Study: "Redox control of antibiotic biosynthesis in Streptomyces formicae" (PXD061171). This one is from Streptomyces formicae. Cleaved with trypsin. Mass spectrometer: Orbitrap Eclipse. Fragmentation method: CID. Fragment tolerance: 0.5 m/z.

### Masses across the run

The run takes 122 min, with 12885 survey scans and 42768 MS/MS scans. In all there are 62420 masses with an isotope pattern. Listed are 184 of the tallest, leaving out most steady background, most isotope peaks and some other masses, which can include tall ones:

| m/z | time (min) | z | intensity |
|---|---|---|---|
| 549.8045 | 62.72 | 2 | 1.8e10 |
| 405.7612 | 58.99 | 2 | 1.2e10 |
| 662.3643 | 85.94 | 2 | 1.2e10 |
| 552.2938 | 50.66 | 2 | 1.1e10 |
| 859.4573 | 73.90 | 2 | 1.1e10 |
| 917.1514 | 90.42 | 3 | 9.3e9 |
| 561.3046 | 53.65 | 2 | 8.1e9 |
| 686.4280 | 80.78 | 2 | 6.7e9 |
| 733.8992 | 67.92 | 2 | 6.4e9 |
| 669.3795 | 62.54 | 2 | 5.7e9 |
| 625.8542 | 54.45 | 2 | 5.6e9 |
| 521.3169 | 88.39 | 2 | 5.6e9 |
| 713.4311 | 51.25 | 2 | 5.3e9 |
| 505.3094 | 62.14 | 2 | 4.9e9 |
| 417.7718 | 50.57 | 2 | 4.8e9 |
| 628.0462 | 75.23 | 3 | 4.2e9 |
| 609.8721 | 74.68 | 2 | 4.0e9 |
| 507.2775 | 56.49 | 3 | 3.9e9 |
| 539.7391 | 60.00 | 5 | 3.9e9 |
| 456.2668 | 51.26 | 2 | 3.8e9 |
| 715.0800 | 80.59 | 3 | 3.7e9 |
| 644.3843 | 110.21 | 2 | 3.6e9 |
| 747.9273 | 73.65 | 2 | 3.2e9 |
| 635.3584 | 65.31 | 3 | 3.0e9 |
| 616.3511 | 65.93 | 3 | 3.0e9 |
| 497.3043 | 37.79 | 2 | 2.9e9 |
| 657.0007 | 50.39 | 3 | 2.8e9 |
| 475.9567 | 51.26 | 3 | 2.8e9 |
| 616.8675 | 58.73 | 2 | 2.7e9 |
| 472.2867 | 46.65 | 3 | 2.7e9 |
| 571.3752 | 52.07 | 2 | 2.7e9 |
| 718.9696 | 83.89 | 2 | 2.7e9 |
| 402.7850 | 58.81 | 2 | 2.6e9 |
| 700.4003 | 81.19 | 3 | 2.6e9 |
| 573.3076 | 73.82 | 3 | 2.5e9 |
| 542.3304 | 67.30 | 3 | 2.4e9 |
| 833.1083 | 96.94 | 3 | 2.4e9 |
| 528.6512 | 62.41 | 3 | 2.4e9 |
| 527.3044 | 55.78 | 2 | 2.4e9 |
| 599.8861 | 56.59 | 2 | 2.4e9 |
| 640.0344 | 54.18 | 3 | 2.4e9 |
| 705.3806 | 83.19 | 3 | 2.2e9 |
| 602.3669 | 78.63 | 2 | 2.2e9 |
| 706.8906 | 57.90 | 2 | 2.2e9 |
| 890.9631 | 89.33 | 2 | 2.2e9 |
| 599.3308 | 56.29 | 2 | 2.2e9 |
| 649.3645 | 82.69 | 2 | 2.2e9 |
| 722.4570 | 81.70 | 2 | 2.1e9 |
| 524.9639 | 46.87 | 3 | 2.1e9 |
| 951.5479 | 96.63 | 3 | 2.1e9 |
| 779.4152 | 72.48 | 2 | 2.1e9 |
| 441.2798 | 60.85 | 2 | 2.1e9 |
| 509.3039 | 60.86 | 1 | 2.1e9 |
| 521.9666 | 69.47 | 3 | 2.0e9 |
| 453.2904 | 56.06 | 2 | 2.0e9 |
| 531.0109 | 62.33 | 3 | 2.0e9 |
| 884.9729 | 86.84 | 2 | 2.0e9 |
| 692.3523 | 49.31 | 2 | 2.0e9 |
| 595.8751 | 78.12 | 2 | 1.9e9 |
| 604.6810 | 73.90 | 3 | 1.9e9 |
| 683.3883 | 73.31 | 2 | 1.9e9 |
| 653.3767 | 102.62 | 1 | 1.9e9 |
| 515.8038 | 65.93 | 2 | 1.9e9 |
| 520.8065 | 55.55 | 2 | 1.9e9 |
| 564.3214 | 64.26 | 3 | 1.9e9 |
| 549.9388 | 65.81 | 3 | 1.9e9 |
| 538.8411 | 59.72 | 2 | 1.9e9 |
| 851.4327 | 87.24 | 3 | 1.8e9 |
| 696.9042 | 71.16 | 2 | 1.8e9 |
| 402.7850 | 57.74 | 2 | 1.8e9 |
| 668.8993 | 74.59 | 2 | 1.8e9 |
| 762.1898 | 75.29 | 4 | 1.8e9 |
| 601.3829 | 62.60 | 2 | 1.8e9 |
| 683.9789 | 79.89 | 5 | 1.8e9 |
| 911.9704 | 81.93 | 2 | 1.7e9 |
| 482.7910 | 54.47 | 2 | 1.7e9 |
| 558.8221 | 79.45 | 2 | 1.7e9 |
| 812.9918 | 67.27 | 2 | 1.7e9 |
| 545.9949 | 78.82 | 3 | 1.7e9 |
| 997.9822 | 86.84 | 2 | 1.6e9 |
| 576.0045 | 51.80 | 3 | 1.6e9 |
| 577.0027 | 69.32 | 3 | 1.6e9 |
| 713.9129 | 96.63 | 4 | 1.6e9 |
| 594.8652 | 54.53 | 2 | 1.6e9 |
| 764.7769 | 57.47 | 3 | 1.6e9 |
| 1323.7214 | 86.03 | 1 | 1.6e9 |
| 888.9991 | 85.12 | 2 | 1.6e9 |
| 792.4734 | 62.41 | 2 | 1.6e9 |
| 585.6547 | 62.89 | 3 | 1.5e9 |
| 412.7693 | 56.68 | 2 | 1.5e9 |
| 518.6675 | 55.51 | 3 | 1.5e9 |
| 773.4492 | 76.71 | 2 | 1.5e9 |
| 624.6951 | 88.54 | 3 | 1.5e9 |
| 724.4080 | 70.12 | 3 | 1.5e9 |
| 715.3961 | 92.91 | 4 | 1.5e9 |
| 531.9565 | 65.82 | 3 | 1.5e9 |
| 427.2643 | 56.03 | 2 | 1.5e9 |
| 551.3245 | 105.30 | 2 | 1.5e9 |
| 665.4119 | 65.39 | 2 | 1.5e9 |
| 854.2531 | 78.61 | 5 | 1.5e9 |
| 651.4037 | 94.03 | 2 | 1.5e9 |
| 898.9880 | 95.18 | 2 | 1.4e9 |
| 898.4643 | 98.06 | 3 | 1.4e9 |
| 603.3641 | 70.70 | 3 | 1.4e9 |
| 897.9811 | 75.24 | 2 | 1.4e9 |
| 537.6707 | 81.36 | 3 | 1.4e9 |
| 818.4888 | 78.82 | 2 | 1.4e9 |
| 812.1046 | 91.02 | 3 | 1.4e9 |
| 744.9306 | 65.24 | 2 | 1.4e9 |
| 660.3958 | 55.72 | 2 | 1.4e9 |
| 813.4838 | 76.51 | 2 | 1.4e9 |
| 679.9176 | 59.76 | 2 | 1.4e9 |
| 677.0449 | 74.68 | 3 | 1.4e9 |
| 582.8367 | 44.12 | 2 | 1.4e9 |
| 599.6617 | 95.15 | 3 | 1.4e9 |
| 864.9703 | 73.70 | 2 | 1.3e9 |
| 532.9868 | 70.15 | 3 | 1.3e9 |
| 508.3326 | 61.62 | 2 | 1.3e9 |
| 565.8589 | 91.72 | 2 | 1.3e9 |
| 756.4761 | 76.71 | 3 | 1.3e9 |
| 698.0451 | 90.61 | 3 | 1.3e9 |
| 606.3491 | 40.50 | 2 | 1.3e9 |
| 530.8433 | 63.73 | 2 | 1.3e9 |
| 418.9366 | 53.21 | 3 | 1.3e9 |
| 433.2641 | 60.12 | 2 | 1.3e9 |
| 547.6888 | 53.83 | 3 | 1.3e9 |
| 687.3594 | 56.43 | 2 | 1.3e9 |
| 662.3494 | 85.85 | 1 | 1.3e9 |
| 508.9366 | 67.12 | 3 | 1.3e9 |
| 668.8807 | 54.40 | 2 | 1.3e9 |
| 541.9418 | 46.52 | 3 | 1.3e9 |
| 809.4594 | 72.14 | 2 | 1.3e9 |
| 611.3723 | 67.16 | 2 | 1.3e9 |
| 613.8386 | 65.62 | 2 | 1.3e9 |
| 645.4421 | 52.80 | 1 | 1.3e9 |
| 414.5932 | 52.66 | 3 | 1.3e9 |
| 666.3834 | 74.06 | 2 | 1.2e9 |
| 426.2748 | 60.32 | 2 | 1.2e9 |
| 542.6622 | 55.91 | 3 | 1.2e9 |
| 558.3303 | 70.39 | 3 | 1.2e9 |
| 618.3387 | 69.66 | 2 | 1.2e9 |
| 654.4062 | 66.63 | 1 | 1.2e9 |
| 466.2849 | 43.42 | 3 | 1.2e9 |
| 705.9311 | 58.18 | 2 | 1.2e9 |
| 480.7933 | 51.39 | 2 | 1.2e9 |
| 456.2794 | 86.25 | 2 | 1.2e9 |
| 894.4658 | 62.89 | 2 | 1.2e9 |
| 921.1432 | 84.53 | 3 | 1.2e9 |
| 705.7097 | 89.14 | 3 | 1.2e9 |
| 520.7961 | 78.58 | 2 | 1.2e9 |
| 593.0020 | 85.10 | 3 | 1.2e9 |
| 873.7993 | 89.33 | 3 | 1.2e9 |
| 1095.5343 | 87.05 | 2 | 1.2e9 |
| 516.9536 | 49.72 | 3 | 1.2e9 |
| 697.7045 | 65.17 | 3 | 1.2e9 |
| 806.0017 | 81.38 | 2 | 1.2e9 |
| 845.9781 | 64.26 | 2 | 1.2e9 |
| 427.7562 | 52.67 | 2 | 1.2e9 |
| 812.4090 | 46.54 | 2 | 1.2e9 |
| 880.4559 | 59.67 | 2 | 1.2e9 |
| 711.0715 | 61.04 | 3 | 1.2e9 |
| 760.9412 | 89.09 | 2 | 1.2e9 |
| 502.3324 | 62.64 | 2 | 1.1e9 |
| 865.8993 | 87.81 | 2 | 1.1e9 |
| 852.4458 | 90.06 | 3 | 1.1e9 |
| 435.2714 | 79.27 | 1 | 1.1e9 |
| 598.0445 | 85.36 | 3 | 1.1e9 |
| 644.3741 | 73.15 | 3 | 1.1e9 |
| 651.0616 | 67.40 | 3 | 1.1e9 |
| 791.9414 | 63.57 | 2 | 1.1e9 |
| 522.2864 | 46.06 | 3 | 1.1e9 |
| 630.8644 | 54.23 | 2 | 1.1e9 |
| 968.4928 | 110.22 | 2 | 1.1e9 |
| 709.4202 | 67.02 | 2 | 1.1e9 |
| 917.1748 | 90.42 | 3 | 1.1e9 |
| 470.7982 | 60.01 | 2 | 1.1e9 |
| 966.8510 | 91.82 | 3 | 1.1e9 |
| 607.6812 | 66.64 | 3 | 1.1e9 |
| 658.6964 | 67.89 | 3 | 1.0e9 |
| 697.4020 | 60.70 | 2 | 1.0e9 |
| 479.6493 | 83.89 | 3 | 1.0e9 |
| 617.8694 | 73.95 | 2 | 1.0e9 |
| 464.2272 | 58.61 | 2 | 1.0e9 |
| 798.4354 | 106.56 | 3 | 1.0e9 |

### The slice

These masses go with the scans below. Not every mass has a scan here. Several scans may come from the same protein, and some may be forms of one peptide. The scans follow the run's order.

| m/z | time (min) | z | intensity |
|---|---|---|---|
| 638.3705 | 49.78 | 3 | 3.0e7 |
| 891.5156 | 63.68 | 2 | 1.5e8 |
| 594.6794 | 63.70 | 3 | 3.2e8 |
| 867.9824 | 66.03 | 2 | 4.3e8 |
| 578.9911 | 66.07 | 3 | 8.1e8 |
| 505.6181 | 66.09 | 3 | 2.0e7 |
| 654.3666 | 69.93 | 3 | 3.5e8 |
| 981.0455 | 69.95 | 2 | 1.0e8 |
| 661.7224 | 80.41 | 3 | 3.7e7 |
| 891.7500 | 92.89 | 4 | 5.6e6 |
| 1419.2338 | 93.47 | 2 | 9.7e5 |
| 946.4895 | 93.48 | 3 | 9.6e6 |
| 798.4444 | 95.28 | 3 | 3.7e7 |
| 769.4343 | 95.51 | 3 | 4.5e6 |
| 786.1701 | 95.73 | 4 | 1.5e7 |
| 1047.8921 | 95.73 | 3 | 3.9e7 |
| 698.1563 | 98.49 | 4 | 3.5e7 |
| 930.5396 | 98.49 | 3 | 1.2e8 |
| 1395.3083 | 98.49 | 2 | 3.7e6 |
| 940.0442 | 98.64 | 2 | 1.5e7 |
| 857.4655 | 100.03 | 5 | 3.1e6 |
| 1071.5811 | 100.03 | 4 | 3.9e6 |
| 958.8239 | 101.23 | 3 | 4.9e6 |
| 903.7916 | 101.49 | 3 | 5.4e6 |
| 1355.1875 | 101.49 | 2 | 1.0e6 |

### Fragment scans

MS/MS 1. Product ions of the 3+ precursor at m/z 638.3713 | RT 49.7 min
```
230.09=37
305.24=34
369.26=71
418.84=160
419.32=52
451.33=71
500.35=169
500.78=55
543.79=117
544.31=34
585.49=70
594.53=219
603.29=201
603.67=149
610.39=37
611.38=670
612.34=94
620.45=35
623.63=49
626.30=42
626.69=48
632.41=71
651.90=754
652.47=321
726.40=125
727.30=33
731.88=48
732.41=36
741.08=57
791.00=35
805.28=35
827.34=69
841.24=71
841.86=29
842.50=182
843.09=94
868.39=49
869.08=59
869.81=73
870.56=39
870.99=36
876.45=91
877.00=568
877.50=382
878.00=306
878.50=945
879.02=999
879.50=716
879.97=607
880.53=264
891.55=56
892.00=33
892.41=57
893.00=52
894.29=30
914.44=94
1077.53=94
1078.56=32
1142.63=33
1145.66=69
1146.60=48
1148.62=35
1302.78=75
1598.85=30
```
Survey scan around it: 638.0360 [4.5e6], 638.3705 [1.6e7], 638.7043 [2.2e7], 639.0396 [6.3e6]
Top hit: [+304.2071]-K[+304.2071]VYSTN[+0.9840]C[+57.0215]K[+304.2071]
Confidence in the match: almost certain, 99%
Peak labels:
mz,ion
651.90,b6 2+
611.38,y2
594.53,b5 2+
500.35,b3 2+
418.84,b2 2+
726.40,y3
543.79,b4 2+
612.34,y2 iso1
914.44,y5
1077.53,y6
1302.78,b6
632.41,parent-H2O 3+
451.33,y1
369.26,b1 2+
585.49,b5-H2O 2+
827.34,y4
731.88,b7 2+
727.30,y3 iso1
1078.56,y6 iso1

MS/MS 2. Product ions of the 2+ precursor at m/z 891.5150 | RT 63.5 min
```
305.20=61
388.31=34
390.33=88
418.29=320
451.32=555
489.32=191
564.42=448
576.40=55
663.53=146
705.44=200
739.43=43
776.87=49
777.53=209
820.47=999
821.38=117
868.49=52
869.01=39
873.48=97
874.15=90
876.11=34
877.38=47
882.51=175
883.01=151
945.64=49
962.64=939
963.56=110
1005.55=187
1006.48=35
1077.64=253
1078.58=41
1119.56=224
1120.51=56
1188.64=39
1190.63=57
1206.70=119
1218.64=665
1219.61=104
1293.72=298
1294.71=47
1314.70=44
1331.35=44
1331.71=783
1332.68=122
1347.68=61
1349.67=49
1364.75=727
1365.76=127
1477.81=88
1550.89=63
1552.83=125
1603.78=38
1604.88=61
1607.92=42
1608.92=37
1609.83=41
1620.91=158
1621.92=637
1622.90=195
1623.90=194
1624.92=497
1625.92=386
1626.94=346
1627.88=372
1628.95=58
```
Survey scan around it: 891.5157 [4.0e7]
Top hit: [+304.2071]-IASEDGQNVLK[+304.2071]
Confidence in the match: almost certain, 99%
Peak labels:
mz,ion
820.47,b5
962.64,y6
1331.71,b10
1364.75,y10
1218.64,b9
451.32,y1
564.42,y2
418.29,b1
1293.72,y9
1077.64,y7
1119.56,b8
777.53,y4
705.44,b4
489.32,b2
1005.55,b7
882.51,parent-H2O 2+
663.53,y3
1365.76,y10 iso1
1332.68,b10 iso1
1206.70,y8
821.38,b5 iso1
963.56,y6 iso1
1219.61,b9 iso1
390.33,a1
1347.68,y10-NH3
1190.63,a9
1120.51,b8 iso1
576.40,b3
945.64,y6-NH3
1294.71,y9 iso1
877.38,b6
1314.70,b10-NH3
1078.58,y7 iso1
1188.64,y8-H2O
1006.48,b7 iso1

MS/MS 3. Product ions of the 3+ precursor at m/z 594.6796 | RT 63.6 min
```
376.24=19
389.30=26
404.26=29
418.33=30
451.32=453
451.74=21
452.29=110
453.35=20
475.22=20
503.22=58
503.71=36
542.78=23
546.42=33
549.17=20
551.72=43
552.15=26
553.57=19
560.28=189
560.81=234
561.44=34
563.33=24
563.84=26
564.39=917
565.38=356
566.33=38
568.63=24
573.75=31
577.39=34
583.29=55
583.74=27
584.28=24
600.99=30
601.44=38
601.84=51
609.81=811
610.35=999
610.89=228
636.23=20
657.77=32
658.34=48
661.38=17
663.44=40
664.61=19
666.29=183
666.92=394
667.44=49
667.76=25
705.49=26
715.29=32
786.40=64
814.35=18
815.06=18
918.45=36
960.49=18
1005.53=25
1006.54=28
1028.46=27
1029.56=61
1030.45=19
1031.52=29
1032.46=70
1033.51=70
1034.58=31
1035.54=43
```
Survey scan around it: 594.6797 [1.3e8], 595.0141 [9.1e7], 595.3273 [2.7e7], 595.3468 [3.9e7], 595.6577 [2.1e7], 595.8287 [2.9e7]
The same neutral mass as scan 2, in a different charge state and at about the same time. The peaks in common include scan 2's b1, b4, b7, y1, y2 and y3.
Top hit: [+304.2071]-IASEDGQNVLK[+304.2071]
Confidence in the match: almost certain, 99%
Peak labels:
mz,ion
564.39,y2
609.81,b9 2+
451.32,y1
565.38,y2 iso1
560.28,b8 2+
666.29,b10 2+
663.44,y3
418.33,b1
705.49,b4
1005.53,b7
664.61,y3 iso1

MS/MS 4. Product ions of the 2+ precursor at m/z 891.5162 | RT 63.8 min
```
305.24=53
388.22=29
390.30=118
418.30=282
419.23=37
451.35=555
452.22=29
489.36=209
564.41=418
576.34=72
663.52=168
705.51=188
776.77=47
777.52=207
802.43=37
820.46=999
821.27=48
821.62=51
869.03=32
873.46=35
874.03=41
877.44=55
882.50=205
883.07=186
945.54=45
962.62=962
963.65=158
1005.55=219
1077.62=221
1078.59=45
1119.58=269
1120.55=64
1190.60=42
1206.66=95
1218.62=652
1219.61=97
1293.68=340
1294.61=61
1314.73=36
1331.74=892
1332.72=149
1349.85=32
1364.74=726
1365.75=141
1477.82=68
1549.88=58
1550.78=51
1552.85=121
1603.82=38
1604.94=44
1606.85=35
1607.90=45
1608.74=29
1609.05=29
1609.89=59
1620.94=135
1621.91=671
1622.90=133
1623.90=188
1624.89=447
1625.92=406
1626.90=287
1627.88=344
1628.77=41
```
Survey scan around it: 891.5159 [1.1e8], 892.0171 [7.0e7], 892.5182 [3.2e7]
Same neutral mass as scan 3, at another charge and at about the same time. Shared peaks include that scan's b1, b4, b7, y1, y2 and y3.
Top hit: [+304.2071]-IASEDGQNVLK[+304.2071]
Confidence in the match: almost certain, 99%
Peak labels:
mz,ion
820.46,b5
962.62,y6
1331.74,b10
1364.74,y10
1218.62,b9
451.35,y1
564.41,y2
1293.68,y9
418.30,b1
1119.58,b8
1077.62,y7
1005.55,b7
489.36,b2
777.52,y4
882.50,parent-H2O 2+
705.51,b4
663.52,y3
963.65,y6 iso1
1332.72,b10 iso1
1365.75,y10 iso1
390.30,a1
1219.61,b9 iso1
1206.66,y8
576.34,b3
1120.55,b8 iso1
1294.61,y9 iso1
877.44,b6
821.27,b5 iso1
945.54,y6-NH3
1078.59,y7 iso1
1190.60,a9
419.23,b1 iso1
802.43,b5-H2O
1314.73,b10-NH3
452.22,y1 iso1

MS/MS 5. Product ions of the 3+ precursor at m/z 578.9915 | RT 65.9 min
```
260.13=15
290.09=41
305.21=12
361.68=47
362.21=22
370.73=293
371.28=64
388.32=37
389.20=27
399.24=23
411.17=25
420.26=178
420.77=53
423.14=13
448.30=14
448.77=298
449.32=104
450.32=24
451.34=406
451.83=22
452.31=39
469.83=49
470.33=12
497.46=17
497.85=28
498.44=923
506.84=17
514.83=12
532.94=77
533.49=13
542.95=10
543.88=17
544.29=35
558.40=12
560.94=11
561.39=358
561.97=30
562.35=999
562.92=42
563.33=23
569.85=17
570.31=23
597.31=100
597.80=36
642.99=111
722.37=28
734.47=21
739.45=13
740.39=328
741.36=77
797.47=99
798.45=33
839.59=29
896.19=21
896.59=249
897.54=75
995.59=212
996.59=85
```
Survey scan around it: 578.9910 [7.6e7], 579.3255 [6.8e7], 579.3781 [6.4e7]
Top hit: [+304.2071]-VTYEVVC[+57.0215]EK[+304.2071]
Confidence in the match: almost certain, 98%
Peak labels:
mz,ion
562.35,y2-H2O
498.44,b6 2+
451.34,y1
740.39,y3
448.77,b5 2+
370.73,y3 2+
896.59,b5
995.59,b6
420.26,y4 2+
642.99,b8 2+
797.47,b4
996.59,b6 iso1
741.36,y3 iso1
897.54,b5 iso1
469.83,y5 2+
798.45,b4 iso1
839.59,y4
722.37,y3-H2O
399.24,b4 2+

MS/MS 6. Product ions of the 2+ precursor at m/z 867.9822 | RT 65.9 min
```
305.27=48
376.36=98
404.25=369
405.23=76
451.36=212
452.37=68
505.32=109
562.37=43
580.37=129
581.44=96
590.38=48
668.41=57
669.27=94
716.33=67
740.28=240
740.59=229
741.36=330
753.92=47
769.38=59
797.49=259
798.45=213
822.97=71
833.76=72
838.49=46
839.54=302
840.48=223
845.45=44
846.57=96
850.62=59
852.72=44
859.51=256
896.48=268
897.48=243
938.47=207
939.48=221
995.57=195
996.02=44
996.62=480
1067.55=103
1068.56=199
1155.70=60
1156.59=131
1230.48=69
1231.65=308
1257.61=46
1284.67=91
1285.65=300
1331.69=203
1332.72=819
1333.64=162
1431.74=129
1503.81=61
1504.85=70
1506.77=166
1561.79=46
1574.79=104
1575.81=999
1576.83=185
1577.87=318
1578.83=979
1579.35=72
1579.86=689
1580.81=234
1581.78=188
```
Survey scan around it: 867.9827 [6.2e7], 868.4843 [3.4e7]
The same neutral mass as scan 5, in a different charge state and at about the same time. Recurring here: that scan's b4, b5, b6, y1, y3 and y4.
Top hit: [+304.2071]-VTYEVVC[+57.0215]EK[+304.2071]
Confidence in the match: almost certain, 99%
Peak labels:
mz,ion
404.25,b1
839.54,y4
896.48,b5
797.49,b4
740.28,y3
451.36,y1
938.47,y5
1331.69,y8
995.57,b6
580.37,y2
505.32,b2
1067.55,y6
376.36,a1
1284.67,b8
405.23,b1 iso1
1230.48,y7
452.37,y1 iso1
1155.70,b7
769.38,a4
668.41,b3
562.37,y2-H2O

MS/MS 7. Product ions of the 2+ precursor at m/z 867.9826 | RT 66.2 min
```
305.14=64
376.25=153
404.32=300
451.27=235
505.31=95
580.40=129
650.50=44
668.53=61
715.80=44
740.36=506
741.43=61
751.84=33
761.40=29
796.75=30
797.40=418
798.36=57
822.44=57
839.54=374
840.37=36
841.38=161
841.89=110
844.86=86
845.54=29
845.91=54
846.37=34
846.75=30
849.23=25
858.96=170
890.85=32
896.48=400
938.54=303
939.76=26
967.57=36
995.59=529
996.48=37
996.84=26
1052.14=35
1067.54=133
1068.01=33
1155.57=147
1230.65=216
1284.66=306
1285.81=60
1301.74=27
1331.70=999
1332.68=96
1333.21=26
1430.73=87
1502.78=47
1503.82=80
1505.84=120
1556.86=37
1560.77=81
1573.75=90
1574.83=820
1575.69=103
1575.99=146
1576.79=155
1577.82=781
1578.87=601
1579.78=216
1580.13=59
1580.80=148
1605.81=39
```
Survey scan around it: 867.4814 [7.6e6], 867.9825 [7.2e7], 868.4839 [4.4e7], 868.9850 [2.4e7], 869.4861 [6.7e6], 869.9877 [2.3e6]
The same precursor as scan 6 and at about the same time. Recurring here: scan 6's y1, y2, y3, y4, y5, y6, y7 and y8.
Top hit: [+304.2071]-VTYEVVC[+57.0215]EK[+304.2071]
Confidence in the match: almost certain, 99%
Peak labels:
mz,ion
1331.70,y8
995.59,b6
740.36,y3
797.40,b4
896.48,b5
839.54,y4
1284.66,b8
938.54,y5
404.32,b1
451.27,y1
1230.65,y7
858.96,parent-H2O 2+
376.25,a1
1155.57,b7
1067.54,y6
580.40,y2
1332.68,y8 iso1
505.31,b2
668.53,b3
741.43,y3 iso1
1285.81,b8 iso1
798.36,b4 iso1
822.44,y4-NH3
650.50,b3-H2O
996.48,b6 iso1
967.57,a6
840.37,y4 iso1

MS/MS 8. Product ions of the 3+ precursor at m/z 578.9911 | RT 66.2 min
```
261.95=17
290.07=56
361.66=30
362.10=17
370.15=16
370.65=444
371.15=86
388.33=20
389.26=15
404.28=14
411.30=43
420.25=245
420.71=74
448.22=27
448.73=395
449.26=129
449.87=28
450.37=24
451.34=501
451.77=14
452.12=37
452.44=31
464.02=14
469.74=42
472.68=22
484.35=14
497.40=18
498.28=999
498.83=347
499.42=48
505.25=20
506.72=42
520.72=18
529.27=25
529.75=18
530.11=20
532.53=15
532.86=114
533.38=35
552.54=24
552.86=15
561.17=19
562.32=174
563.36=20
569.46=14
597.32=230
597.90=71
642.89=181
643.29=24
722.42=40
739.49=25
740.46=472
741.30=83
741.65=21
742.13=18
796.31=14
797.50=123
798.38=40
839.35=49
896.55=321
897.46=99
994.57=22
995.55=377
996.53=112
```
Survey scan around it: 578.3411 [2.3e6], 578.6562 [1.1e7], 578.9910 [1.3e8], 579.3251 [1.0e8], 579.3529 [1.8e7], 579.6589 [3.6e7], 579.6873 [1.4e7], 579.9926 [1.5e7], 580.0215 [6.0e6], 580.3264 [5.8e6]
The same neutral mass as scan 7, in a different charge state and at about the same time. Shared peaks include that scan's b2, b4, b5, b6, y1, y3 and y4.
Top hit: [+304.2071]-VTYEVVC[+57.0215]EK[+304.2071]
Confidence in the match: almost certain, 99%
Peak labels:
mz,ion
498.28,b6 2+
451.34,y1
740.46,y3
370.65,y3 2+
448.73,b5 2+
995.55,b6
896.55,b5
420.25,y4 2+
642.89,b8 2+
562.32,y2-H2O
797.50,b4
996.53,b6 iso1
897.46,b5 iso1
741.30,y3 iso1
839.35,y4
411.30,y4-H2O 2+
469.74,y5 2+
722.42,y3-H2O
798.38,b4 iso1
505.25,b2
563.36,y2-H2O iso1

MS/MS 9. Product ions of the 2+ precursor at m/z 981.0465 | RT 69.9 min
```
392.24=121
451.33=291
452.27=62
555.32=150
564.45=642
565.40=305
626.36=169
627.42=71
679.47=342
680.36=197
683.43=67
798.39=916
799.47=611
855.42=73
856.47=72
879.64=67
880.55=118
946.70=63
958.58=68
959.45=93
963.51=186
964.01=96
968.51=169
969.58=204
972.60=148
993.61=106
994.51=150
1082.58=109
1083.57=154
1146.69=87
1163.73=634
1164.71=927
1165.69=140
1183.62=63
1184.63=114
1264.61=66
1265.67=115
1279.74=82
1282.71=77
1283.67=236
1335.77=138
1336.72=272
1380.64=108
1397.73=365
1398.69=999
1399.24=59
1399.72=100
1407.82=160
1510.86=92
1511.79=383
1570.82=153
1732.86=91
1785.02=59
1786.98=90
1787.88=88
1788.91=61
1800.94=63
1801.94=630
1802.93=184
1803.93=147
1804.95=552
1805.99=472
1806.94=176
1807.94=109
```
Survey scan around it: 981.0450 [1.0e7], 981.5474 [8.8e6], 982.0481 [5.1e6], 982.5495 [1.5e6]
Top hit: [+304.2071]-SYAGDGINTVDLK[+304.2071]
Confidence in the match: almost certain, 99%
Peak labels:
mz,ion
798.39,b5
564.45,y2
1163.73,y8
799.47,b5 iso1
1397.73,b11
679.47,y3
565.40,y2 iso1
451.33,y1
680.36,y3 iso1
968.51,b7
626.36,b3
555.32,b2
1335.77,y10
392.24,b1
1265.67,b10-NH3
1082.58,b8
1380.64,b11-NH3
993.61,y6
1510.86,b12
1146.69,y8-NH3
1282.71,b10
855.42,b6
627.42,b3 iso1
879.64,y5
683.43,b4
1264.61,b10-H2O
1183.62,b9
452.27,y1 iso1

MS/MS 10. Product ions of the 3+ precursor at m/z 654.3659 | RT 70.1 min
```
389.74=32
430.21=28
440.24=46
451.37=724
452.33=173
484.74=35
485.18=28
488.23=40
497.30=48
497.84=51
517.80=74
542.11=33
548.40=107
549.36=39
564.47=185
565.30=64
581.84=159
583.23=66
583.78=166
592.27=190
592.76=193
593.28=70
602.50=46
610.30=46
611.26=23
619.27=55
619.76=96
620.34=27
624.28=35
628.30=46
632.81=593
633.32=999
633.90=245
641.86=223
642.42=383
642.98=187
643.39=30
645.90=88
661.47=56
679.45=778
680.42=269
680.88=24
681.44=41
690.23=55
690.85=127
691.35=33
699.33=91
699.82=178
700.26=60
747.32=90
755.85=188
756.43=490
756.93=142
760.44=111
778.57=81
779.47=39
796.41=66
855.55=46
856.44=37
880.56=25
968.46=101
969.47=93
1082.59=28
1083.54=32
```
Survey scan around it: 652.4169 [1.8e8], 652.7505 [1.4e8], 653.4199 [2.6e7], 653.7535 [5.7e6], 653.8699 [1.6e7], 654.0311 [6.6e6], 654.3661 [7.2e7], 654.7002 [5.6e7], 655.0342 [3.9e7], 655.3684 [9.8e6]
The same neutral mass as scan 9, in a different charge state and at about the same time. Recurring here: that scan's b6, b7, b8, y1, y2 and y3.
Top hit: [+304.2071]-SYAGDGINTVDLK[+304.2071]
Confidence in the match: almost certain, 99%
Peak labels:
mz,ion
679.45,y3
451.37,y1
632.81,b10-H2O 2+
680.42,y3 iso1
641.86,b10 2+
592.76,b9 2+
755.85,b12 2+
564.47,y2
699.82,b11 2+
452.33,y1 iso1
760.44,y4-H2O
968.46,b7
778.57,y4
565.30,y2 iso1
661.47,y3-H2O
497.30,y6 2+
855.55,b6
779.47,y4 iso1
484.74,b7 2+
1082.59,b8

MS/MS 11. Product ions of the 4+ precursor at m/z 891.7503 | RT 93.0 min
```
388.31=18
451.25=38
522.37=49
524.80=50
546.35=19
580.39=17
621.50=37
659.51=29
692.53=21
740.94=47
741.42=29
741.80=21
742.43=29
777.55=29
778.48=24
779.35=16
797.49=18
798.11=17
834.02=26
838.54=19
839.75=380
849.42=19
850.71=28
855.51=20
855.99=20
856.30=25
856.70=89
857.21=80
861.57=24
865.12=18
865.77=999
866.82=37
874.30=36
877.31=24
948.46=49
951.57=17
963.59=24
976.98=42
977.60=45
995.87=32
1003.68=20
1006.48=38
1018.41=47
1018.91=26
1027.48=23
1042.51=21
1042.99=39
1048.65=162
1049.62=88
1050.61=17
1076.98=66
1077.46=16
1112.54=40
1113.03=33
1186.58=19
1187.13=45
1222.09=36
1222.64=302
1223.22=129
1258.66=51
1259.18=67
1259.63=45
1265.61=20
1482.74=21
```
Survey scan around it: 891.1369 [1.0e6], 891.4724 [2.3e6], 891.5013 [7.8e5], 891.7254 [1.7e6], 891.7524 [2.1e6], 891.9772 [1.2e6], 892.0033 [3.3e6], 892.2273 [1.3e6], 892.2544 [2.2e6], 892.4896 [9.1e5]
Top hit: [+304.2071]-ITAFLQGQTAFAGSDSALK[+304.2071]PEEIEK[+304.2071]
Confidence in the match: highly likely, 90%
Peak labels:
mz,ion
1048.65,y6
856.70,y19-H2O 3+
1049.62,y6 iso1
1258.66,b19 2+
524.80,y6 2+
740.94,y7 2+
451.25,y1
777.55,b12 2+
850.71,b5
1042.51,b18 2+
1482.74,b11

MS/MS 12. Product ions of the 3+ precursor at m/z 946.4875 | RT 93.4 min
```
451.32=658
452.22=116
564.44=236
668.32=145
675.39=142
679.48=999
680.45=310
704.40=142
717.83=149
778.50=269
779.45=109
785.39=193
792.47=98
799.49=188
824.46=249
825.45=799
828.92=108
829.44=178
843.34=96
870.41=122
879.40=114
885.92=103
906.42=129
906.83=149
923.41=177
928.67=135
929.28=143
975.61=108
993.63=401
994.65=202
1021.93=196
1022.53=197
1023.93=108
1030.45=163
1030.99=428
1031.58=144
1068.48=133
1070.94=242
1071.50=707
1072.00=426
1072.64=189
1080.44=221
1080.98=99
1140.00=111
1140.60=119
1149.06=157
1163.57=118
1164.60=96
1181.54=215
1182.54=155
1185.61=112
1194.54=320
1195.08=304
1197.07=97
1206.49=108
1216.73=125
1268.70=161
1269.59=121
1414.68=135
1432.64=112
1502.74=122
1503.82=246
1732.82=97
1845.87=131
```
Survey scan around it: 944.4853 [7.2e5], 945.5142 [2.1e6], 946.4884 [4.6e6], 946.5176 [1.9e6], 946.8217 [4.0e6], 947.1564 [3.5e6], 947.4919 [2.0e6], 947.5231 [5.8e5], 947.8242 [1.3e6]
Compared with scan 9, this peptide measures about 876.36 Da heavier. Recurring here: scan 9's y1, y2, y3 and y6. Moved by the same mass: scan 9's b1 to 1268.70 (b12 here), b3 to 1502.74 (b14 here).
Top hit: QTAGAISYFELSYAGDGINTVDLK[+304.2071]
Confidence in the match: almost certain, 99%
Peak labels:
mz,ion
679.48,y3
1071.50,b21-H2O 2+
451.32,y1
993.63,y6
1194.54,b23 2+
680.45,y3 iso1
778.50,y4
564.44,y2
1181.54,b11
994.65,y6 iso1
785.39,y12 2+
923.41,b18 2+
1030.45,b20 2+
1268.70,b12
1149.06,y18 2+
1182.54,b11 iso1
1414.68,b13-NH3
1068.48,b10
1502.74,b14
1269.59,b12 iso1
1163.57,b11-H2O or y8
452.22,y1 iso1
779.45,y4 iso1
975.61,y6-H2O
1023.93,y16 2+
828.92,y13 2+ or b16-H2O 2+
885.92,y14 2+
792.47,b8

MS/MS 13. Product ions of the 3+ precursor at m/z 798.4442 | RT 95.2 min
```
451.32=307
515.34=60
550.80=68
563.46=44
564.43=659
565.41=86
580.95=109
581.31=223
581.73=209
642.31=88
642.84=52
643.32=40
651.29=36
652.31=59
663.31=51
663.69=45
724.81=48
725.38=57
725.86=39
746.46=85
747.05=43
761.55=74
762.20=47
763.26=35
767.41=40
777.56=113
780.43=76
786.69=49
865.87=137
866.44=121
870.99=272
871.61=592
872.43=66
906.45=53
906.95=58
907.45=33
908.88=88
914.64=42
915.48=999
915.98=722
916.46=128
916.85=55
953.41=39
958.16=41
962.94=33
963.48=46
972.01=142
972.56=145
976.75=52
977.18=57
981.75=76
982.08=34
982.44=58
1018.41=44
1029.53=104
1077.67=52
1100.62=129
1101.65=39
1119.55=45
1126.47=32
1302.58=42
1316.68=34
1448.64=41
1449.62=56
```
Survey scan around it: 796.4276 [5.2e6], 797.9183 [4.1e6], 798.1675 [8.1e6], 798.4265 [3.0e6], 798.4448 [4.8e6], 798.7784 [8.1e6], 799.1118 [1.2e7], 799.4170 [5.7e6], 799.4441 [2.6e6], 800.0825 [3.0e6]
Compared with scan 4, the neutral mass is about 611.29 Da heavier. Recurring here: scan 4's y1, y2, y4 and y7. Moved by the same mass: that scan's b1 to 1029.53 (b6 here), b2 to 1100.62 (b7 here), b4 to 1316.68 (b9 here).
Top hit: [+304.2071]-SFLTYIASEDGQNVLK[+304.2071]
Confidence in the match: almost certain, 99%
Peak labels:
mz,ion
915.48,b14 2+
564.43,y2
871.61,y13 2+
451.32,y1
972.01,b15 2+
865.87,b13 2+
1100.62,b7
777.56,y4
1029.53,b6
565.41,y2 iso1
652.31,b3
906.45,b14-H2O 2+
1077.67,y7
1101.65,b7 iso1
1316.68,b9

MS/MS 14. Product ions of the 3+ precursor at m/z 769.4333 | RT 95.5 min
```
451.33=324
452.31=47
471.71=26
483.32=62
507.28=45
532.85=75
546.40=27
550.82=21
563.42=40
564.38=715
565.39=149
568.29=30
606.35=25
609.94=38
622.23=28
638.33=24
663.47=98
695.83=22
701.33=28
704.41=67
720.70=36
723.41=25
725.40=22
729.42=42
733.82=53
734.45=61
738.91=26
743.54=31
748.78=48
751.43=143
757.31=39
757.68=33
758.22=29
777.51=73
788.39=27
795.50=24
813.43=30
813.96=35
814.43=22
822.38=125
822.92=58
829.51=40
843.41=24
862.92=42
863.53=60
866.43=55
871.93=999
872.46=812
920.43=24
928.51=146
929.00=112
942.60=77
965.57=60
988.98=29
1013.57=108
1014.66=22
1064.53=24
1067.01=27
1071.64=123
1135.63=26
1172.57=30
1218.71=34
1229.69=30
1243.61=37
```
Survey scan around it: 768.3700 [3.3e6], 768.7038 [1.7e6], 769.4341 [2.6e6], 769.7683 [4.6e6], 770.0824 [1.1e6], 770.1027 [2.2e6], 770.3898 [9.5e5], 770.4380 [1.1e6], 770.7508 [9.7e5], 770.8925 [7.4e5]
Against scan 13, the neutral mass is about 87.03 Da lighter. Recurring here: that scan's y1, y2 and y4. Moved by the same mass, divided by the ion's charge: that scan's b6 to 942.60 (b5 here), b7 to 1013.57 (b6 here), b9 to 1229.69 (b8 here), b13 2+ to 822.38 (b12 2+ here).
Top hit: [+304.2071]-FLTYIASEDGQNVLK[+304.2071]
Confidence in the match: almost certain, 99%
Peak labels:
mz,ion
871.93,b13 2+ or y13 2+
564.38,y2
451.33,y1
928.51,b14 2+ or y14 2+
822.38,b12 2+
1013.57,b6
663.47,y3
942.60,b5
777.51,y4
829.51,b4
1229.69,b8
701.33,b10 2+
546.40,y2-H2O
1014.66,b6 iso1
550.82,b7 2+

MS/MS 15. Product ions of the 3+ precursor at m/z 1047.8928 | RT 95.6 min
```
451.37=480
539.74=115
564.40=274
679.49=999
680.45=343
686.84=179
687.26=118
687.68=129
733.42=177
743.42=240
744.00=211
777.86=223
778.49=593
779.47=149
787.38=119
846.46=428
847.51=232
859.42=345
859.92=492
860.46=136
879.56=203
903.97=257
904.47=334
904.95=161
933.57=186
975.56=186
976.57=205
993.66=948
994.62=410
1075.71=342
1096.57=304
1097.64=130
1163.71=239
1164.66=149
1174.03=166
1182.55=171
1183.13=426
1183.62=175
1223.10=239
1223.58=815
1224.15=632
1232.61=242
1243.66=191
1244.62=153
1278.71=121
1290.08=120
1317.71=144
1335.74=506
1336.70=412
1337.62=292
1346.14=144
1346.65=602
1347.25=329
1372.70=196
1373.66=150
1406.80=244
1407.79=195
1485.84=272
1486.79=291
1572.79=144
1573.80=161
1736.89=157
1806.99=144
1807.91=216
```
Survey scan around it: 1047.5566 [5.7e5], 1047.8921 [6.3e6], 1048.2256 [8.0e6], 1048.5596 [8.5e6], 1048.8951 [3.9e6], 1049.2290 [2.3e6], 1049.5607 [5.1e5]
Relative to scan 12, this peptide measures about 304.22 Da heavier. Shared peaks include scan 12's y1, y2, y3, y4 and y6. Moved by the same mass: scan 12's b8 to 1096.57, b10 to 1372.70, b11 to 1485.84, b12 to 1572.79, b14 to 1806.99.
Top hit: [+304.2071]-QTAGAISYFELSYAGDGINTVDLK[+304.2071]
Confidence in the match: almost certain, 99%
Peak labels:
mz,ion
679.49,y3
993.66,y6
1346.65,b23 2+
778.49,y4
1335.74,y10
451.37,y1
846.46,b6
1336.70,y10 iso1
994.62,y6 iso1
859.42,b13-H2O 2+
680.45,y3 iso1
1096.57,b8
1486.79,b11 iso1
564.40,y2
1485.84,b11
903.97,b14 2+
1406.80,y11
743.42,b11 2+
1223.10,b21-H2O 2+
1163.71,y8
847.51,b6 iso1
976.57,y6-NH3
879.56,y5
1372.70,b10
1407.79,y11 iso1
1243.66,b9
975.56,y6-H2O
933.57,b7
686.84,b10 2+
733.42,b5
1182.55,b20 2+
1573.80,b12 iso1
1244.62,b9 iso1
1373.66,b10 iso1
779.47,y4 iso1
1164.66,y8 iso1
1572.79,b12
1806.99,b14
1317.71,y10-H2O
1097.64,b8 iso1
1278.71,y9
1290.08,b22 2+
787.38,b12 2+

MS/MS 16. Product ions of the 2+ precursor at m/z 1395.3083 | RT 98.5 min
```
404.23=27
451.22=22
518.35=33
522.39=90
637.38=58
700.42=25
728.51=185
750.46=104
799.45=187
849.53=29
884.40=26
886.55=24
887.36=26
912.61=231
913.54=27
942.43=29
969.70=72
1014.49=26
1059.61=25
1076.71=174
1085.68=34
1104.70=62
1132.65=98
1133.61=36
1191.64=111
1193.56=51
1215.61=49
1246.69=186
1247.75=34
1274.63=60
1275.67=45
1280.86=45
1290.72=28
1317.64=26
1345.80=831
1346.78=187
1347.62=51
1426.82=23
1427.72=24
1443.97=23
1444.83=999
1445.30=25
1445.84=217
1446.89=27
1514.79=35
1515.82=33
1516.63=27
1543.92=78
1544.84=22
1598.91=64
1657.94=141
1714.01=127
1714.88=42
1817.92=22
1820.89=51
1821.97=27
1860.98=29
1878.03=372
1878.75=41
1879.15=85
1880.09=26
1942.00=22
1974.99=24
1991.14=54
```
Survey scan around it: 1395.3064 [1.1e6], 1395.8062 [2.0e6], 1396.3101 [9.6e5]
Top hit: [+304.2071]-VGGPIAIGYNVPGVDNLVLDAK[+304.2071]
Confidence in the match: almost certain, 99%
Peak labels:
mz,ion
1444.83,y11
1345.80,b11
1878.03,y15
912.61,b7
799.45,b6
1346.78,b11 iso1
1246.69,b10
728.51,b5
1076.71,y7
1657.94,y13
1714.01,b15
1191.64,y8
750.46,y4
1132.65,b9
522.39,y2
1543.92,y12
969.70,b8
1598.91,b14
1104.70,a9
637.38,y3
1991.14,y16
1820.89,y14
1714.88,b15 iso1
1133.61,b9 iso1
1247.75,b10 iso1
518.35,b3
1860.98,y15-NH3
849.53,y5
1290.72,y9
1821.97,y14 iso1
913.54,b7 iso1
404.23,b1
700.42,a5
1059.61,y7-NH3
1427.72,y11-NH3
1426.82,y11-H2O
451.22,y1
1544.84,y12 iso1

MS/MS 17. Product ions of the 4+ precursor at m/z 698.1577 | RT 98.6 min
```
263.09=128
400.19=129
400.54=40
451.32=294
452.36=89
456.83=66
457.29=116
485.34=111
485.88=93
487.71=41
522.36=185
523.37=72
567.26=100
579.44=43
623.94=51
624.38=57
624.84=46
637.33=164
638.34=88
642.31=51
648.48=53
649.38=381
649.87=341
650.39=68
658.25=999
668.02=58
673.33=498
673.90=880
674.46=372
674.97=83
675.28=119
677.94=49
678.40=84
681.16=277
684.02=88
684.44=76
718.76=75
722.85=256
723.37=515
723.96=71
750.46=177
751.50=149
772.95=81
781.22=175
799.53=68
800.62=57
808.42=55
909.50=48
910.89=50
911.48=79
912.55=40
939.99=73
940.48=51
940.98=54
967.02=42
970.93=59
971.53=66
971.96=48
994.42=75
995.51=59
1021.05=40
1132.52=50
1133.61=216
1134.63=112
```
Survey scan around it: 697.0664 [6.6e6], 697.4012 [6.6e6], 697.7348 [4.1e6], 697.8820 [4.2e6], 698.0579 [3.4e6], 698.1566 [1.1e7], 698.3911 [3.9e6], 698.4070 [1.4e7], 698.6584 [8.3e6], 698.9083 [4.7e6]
Same neutral mass as scan 16, in a different charge state and at about the same time. Recurring here: scan 16's b6, b9, y1, y2, y3 and y4.
Top hit: [+304.2071]-VGGPIAIGYNVPGVDNLVLDAK[+304.2071]
Confidence in the match: almost certain, 99%
Peak labels:
mz,ion
723.37,y11 2+
673.33,b11 2+
451.32,y1
522.36,y2
750.46,y4
637.33,y3
485.34,b8 2+
452.36,y1 iso1
638.34,y3 iso1
772.95,y12 2+
523.37,y2 iso1
799.53,b6
1132.52,b9

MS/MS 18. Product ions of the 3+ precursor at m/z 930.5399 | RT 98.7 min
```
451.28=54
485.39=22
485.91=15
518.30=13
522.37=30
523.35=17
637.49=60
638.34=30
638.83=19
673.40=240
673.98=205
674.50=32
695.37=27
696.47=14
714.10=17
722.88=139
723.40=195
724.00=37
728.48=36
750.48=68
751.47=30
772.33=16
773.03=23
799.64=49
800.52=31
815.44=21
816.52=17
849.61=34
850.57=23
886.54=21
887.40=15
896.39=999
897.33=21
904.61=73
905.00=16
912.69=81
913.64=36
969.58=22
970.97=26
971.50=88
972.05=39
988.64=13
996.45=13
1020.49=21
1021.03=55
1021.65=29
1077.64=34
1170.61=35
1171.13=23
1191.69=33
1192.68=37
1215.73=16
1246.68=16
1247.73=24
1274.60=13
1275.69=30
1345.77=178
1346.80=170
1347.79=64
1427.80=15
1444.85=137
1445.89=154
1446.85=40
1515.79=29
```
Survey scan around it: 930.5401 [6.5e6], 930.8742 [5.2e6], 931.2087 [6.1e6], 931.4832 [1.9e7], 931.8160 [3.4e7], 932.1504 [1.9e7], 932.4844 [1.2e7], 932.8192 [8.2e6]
Same neutral mass as scan 17, at another charge and at about the same time. Recurring here: scan 17's b6, b11 2+, y1, y2, y3 and y11 2+.
Top hit: [+304.2071]-VGGPIAIGYNVPGVDNLVLDAK[+304.2071]
Confidence in the match: almost certain, 99%
Peak labels:
mz,ion
673.40,b11 2+
723.40,y11 2+
1345.77,b11
1346.80,b11 iso1
1445.89,y11 iso1
1444.85,y11
971.50,b17 2+
912.69,b7
637.49,y3
451.28,y1
799.64,b6
913.64,b7 iso1
728.48,b5
849.61,y5
1191.69,y8
800.52,b6 iso1
522.37,y2
638.34,y3 iso1
850.57,y5 iso1
969.58,b8
1246.68,b10
518.30,b3

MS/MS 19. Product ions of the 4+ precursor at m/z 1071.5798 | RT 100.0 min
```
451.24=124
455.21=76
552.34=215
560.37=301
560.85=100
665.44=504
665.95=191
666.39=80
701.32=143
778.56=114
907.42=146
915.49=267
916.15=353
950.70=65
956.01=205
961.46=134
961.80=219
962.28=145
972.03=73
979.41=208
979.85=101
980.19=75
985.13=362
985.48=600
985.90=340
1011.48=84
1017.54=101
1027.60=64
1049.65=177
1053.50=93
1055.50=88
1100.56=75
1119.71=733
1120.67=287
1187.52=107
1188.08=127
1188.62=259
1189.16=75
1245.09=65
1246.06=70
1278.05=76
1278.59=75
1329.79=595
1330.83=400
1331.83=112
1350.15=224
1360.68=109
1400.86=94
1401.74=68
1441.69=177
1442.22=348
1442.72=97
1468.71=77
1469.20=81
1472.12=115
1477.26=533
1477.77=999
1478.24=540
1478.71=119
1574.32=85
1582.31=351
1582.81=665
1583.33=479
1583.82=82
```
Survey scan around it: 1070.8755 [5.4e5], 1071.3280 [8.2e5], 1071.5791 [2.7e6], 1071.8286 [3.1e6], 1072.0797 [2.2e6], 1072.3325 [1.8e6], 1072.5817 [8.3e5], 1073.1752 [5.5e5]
Top hit: [+304.2071]-SFLTYIASEDGQNVLK[+304.2071]DNDYAPIPDEIITK[+304.2071] isolated at M+1
Confidence in the match: highly likely, 95%
Peak labels:
mz,ion
1119.71,y7
1582.81,b23 2+
1329.79,y9
1477.26,b21 2+
665.44,y3
1330.83,y9 iso1
1442.22,b20 2+
560.37,y7 2+
1120.67,y7 iso1
915.49,b14 2+
1188.62,b16 2+
552.34,y2
907.42,y5
451.24,y1
778.56,y4
1360.68,b19 2+
1187.52,b8
1400.86,y10
1011.48,b6-H2O
1100.56,b7
972.03,b15 2+
1246.06,b17 2+
1401.74,y10 iso1

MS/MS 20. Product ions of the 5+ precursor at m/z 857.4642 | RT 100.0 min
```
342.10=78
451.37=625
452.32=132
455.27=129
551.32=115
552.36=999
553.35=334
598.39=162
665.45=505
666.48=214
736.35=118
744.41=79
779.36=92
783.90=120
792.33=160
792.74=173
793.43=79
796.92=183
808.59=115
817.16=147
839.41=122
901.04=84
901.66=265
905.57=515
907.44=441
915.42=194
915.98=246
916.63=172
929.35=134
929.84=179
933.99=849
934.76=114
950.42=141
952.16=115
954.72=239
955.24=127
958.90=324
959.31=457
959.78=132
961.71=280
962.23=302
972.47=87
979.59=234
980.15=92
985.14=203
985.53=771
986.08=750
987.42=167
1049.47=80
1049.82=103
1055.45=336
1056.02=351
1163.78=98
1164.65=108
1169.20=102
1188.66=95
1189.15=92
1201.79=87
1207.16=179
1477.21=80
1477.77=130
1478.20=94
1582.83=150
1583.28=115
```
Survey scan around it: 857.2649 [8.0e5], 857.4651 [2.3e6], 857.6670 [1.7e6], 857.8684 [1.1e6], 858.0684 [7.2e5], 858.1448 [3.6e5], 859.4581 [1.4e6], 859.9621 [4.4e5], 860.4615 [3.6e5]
Top hit: [+304.2071]-SFLTYIASEDGQN[+0.9840]VLK[+304.2071]DNDYAPIPDEIITK[+304.2071]
Confidence in the match: less likely, 30%
Alternatives: [+304.2071]-SFLTYIASEDGQNVLK[+304.2071]DNDYAPIPDEIITK[+304.2071] isolated at M+1 - less likely, 30%; [+304.2071]-SFLTYIASEDGQ[+0.9840]NVLK[+304.2071]DNDYAPIPDEIITK[+304.2071] - less likely, 10%; [+304.2071]-SFLTYIASEDGQNVLK[+304.2071]DN[+0.9840]DYAPIPDEIITK[+304.2071] - less likely, 5%; none of these - less likely, 25%
Peak labels (best match):
mz,ion
552.36,y2
451.37,y1
665.45,y3
907.44,y5
553.35,y2 iso1
954.72,y14 2+
666.48,y3 iso1
1582.83,b23 2+
452.32,y1 iso1
1477.77,b21 2+
1188.66,b16 2+
972.47,b15 2+

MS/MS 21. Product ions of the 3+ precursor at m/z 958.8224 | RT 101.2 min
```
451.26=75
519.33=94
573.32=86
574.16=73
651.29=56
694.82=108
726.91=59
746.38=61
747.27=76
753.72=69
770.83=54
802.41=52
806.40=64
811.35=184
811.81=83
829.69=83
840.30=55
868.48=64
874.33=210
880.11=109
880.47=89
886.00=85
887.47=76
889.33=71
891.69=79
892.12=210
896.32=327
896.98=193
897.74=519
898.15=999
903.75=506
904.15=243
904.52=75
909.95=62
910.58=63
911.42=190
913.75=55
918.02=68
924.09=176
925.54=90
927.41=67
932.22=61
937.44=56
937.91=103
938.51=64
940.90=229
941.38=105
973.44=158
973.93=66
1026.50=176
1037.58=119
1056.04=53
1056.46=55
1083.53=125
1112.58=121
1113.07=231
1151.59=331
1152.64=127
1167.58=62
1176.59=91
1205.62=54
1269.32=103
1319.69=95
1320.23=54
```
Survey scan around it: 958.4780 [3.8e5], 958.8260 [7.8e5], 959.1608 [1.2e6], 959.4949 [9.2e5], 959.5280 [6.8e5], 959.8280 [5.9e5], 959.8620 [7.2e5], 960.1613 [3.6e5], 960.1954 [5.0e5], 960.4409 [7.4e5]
Top hit: [+304.2071]-DVQLNYNPTGSGAGITAFLQGQTAF
Confidence in the match: highly likely, 90%
Peak labels:
mz,ion
1151.59,b7
896.32,b15 2+
1113.07,b19 2+
874.33,b5
911.42,y8
811.35,b13 2+
973.44,b17-H2O 2+
1152.64,b7 iso1
1083.53,y10
1037.58,b6
1269.32,b22 2+
1319.69,b23 2+
519.33,b2
1176.59,b20 2+
887.47,b15-H2O 2+
1167.58,b20-H2O 2+
746.38,y7-H2O
651.29,y6
1056.04,b18 2+
802.41,b13-H2O 2+

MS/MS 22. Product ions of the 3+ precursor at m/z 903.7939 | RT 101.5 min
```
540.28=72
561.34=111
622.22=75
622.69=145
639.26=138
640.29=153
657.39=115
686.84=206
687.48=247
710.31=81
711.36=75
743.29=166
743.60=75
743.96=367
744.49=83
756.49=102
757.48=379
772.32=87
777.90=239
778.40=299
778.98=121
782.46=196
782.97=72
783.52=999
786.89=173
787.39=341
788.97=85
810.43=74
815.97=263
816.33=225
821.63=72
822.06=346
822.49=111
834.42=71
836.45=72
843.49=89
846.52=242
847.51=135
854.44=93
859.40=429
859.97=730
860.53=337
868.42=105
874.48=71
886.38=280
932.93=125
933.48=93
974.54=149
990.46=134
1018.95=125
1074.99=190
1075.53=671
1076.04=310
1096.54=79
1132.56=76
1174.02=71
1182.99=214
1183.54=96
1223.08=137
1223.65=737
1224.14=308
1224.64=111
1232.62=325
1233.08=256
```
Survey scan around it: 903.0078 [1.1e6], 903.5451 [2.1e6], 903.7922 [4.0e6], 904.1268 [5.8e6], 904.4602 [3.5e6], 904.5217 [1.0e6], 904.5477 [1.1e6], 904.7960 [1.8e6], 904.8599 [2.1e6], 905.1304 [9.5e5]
Relative to scan 15, this peptide measures about 432.30 Da lighter. Recurring here: that scan's b7, b8, b11 2+, b12 2+ and b20 2+. Shifted by that mass: scan 15's y6 to 561.34 (y5 here), y11 to 974.54 (y10 here).
Top hit: [+304.2071]-QTAGAISYFELSYAGDGINTVDL
Confidence in the match: highly likely, 85%
Alternatives: none of these - less likely, 15%
Peak labels:
mz,ion
1075.53,b18 2+
859.40,b13-H2O 2+
787.39,b12 2+
1232.62,b21 2+
886.38,y9-NH3
846.52,y8 or b6
1182.99,b20 2+
743.29,b11 2+
974.54,y10
657.39,y6-NH3
561.34,y5
868.42,b13 2+
933.48,b7
1096.54,b8

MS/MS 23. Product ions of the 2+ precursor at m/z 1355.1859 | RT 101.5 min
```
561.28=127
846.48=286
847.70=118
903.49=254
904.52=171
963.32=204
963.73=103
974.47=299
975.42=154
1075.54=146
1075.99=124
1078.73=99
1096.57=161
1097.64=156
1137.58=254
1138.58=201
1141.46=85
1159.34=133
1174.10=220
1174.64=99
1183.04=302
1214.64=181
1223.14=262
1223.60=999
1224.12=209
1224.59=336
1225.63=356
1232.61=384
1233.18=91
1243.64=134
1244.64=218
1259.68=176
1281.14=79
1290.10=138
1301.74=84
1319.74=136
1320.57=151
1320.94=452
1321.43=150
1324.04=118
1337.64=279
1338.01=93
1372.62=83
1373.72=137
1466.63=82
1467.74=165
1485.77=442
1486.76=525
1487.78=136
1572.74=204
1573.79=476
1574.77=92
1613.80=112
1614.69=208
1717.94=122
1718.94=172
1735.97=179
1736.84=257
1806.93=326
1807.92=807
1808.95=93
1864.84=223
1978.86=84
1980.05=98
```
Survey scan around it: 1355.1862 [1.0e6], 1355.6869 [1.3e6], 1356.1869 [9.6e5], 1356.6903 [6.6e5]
The same neutral mass as scan 22, in a different charge state and at about the same time. The peaks in common include that scan's b8, y5 and y10.
Top hit: [+304.2071]-QTAGAISYFELSYAGDGINTVDL
Confidence in the match: highly likely, 90%
Peak labels:
mz,ion
1485.77,b11
1225.63,b9-H2O
1224.59,y12
1806.93,b14
974.47,y10
846.48,b6 or y8
1337.64,y13
903.49,y9
1137.58,y11
1572.74,b12
1138.58,y11 iso1
1735.97,b13
1718.94,b13-NH3
904.52,y9 iso1
1467.74,b11-H2O
1096.57,b8
975.42,y10 iso1
1243.64,b9
561.28,y5
1717.94,b13-H2O
1613.80,y15
1078.73,b8-H2O
1980.05,b16 iso1
1978.86,b16
1372.62,b10
1466.63,y14

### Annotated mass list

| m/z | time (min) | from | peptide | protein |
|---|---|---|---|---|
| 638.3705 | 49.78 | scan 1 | [+304.2071]-K[+304.2071]VYSTN[+0.9840]C[+57.0215]K[+304.2071] | Phosphate-binding protein (A0A291QBG6) |
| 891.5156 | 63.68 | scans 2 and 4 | [+304.2071]-IASEDGQNVLK[+304.2071] | Phosphate-binding protein (A0A291QBG6) |
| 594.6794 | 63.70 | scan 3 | [+304.2071]-IASEDGQNVLK[+304.2071] | Phosphate-binding protein (A0A291QBG6) |
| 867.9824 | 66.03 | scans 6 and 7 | [+304.2071]-VTYEVVC[+57.0215]EK[+304.2071] | Phosphate-binding protein (A0A291QBG6) |
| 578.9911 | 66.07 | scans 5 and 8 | [+304.2071]-VTYEVVC[+57.0215]EK[+304.2071] | Phosphate-binding protein (A0A291QBG6) |
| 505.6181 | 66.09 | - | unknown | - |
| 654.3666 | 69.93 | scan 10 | [+304.2071]-SYAGDGINTVDLK[+304.2071] | Phosphate-binding protein (A0A291QBG6) |
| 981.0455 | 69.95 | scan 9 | [+304.2071]-SYAGDGINTVDLK[+304.2071] | Phosphate-binding protein (A0A291QBG6) |
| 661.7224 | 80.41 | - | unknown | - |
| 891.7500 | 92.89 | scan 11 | [+304.2071]-ITAFLQGQTAFAGSDSALK[+304.2071]PEEIEK[+304.2071] | Phosphate-binding protein (A0A291QBG6) |
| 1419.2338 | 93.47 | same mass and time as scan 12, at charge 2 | QTAGAISYFELSYAGDGINTVDLK[+304.2071] | Phosphate-binding protein (A0A291QBG6) |
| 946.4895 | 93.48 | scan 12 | QTAGAISYFELSYAGDGINTVDLK[+304.2071] | Phosphate-binding protein (A0A291QBG6) |
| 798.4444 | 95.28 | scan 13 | [+304.2071]-SFLTYIASEDGQNVLK[+304.2071] | Phosphate-binding protein (A0A291QBG6) |
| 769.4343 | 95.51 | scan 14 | [+304.2071]-FLTYIASEDGQNVLK[+304.2071] | Phosphate-binding protein (A0A291QBG6) |
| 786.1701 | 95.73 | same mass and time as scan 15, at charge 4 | [+304.2071]-QTAGAISYFELSYAGDGINTVDLK[+304.2071] | Phosphate-binding protein (A0A291QBG6) |
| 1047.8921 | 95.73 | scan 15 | [+304.2071]-QTAGAISYFELSYAGDGINTVDLK[+304.2071] | Phosphate-binding protein (A0A291QBG6) |
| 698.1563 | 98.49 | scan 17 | [+304.2071]-VGGPIAIGYNVPGVDNLVLDAK[+304.2071] | Phosphate-binding protein (A0A291QBG6) |
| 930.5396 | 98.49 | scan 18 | [+304.2071]-VGGPIAIGYNVPGVDNLVLDAK[+304.2071] | Phosphate-binding protein (A0A291QBG6) |
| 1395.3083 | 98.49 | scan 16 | [+304.2071]-VGGPIAIGYNVPGVDNLVLDAK[+304.2071] | Phosphate-binding protein (A0A291QBG6) |
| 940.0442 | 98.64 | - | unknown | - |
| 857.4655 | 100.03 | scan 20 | [+304.2071]-SFLTYIASEDGQN[+0.9840]VLK[+304.2071]DNDYAPIPDEIITK[+304.2071] (only a guess) | Phosphate-binding protein (A0A291QBG6), if the peptide is right |
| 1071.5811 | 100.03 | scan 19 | [+304.2071]-SFLTYIASEDGQNVLK[+304.2071]DNDYAPIPDEIITK[+304.2071] isolated at M+1 | Phosphate-binding protein (A0A291QBG6) |
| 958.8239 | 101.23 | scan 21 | [+304.2071]-DVQLNYNPTGSGAGITAFLQGQTAF | Phosphate-binding protein (A0A291QBG6) |
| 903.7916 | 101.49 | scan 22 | [+304.2071]-QTAGAISYFELSYAGDGINTVDL | Phosphate-binding protein (A0A291QBG6) |
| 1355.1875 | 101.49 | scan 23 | [+304.2071]-QTAGAISYFELSYAGDGINTVDL | Phosphate-binding protein (A0A291QBG6) |

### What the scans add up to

- Scans 1, 2, 3, 4, 5, 6, 7, 8, 9, 10, 11, 12, 13, 14, 15, 16, 17, 18, 19, 21, 22 and 23: 12 peptides of Phosphate-binding protein (KY5_3809, A0A291QBG6). These scans cover residues 74-120, 136-157, 244-267, 316-324 and 336-365 of its 374 residues. Scan 20 may belong here too.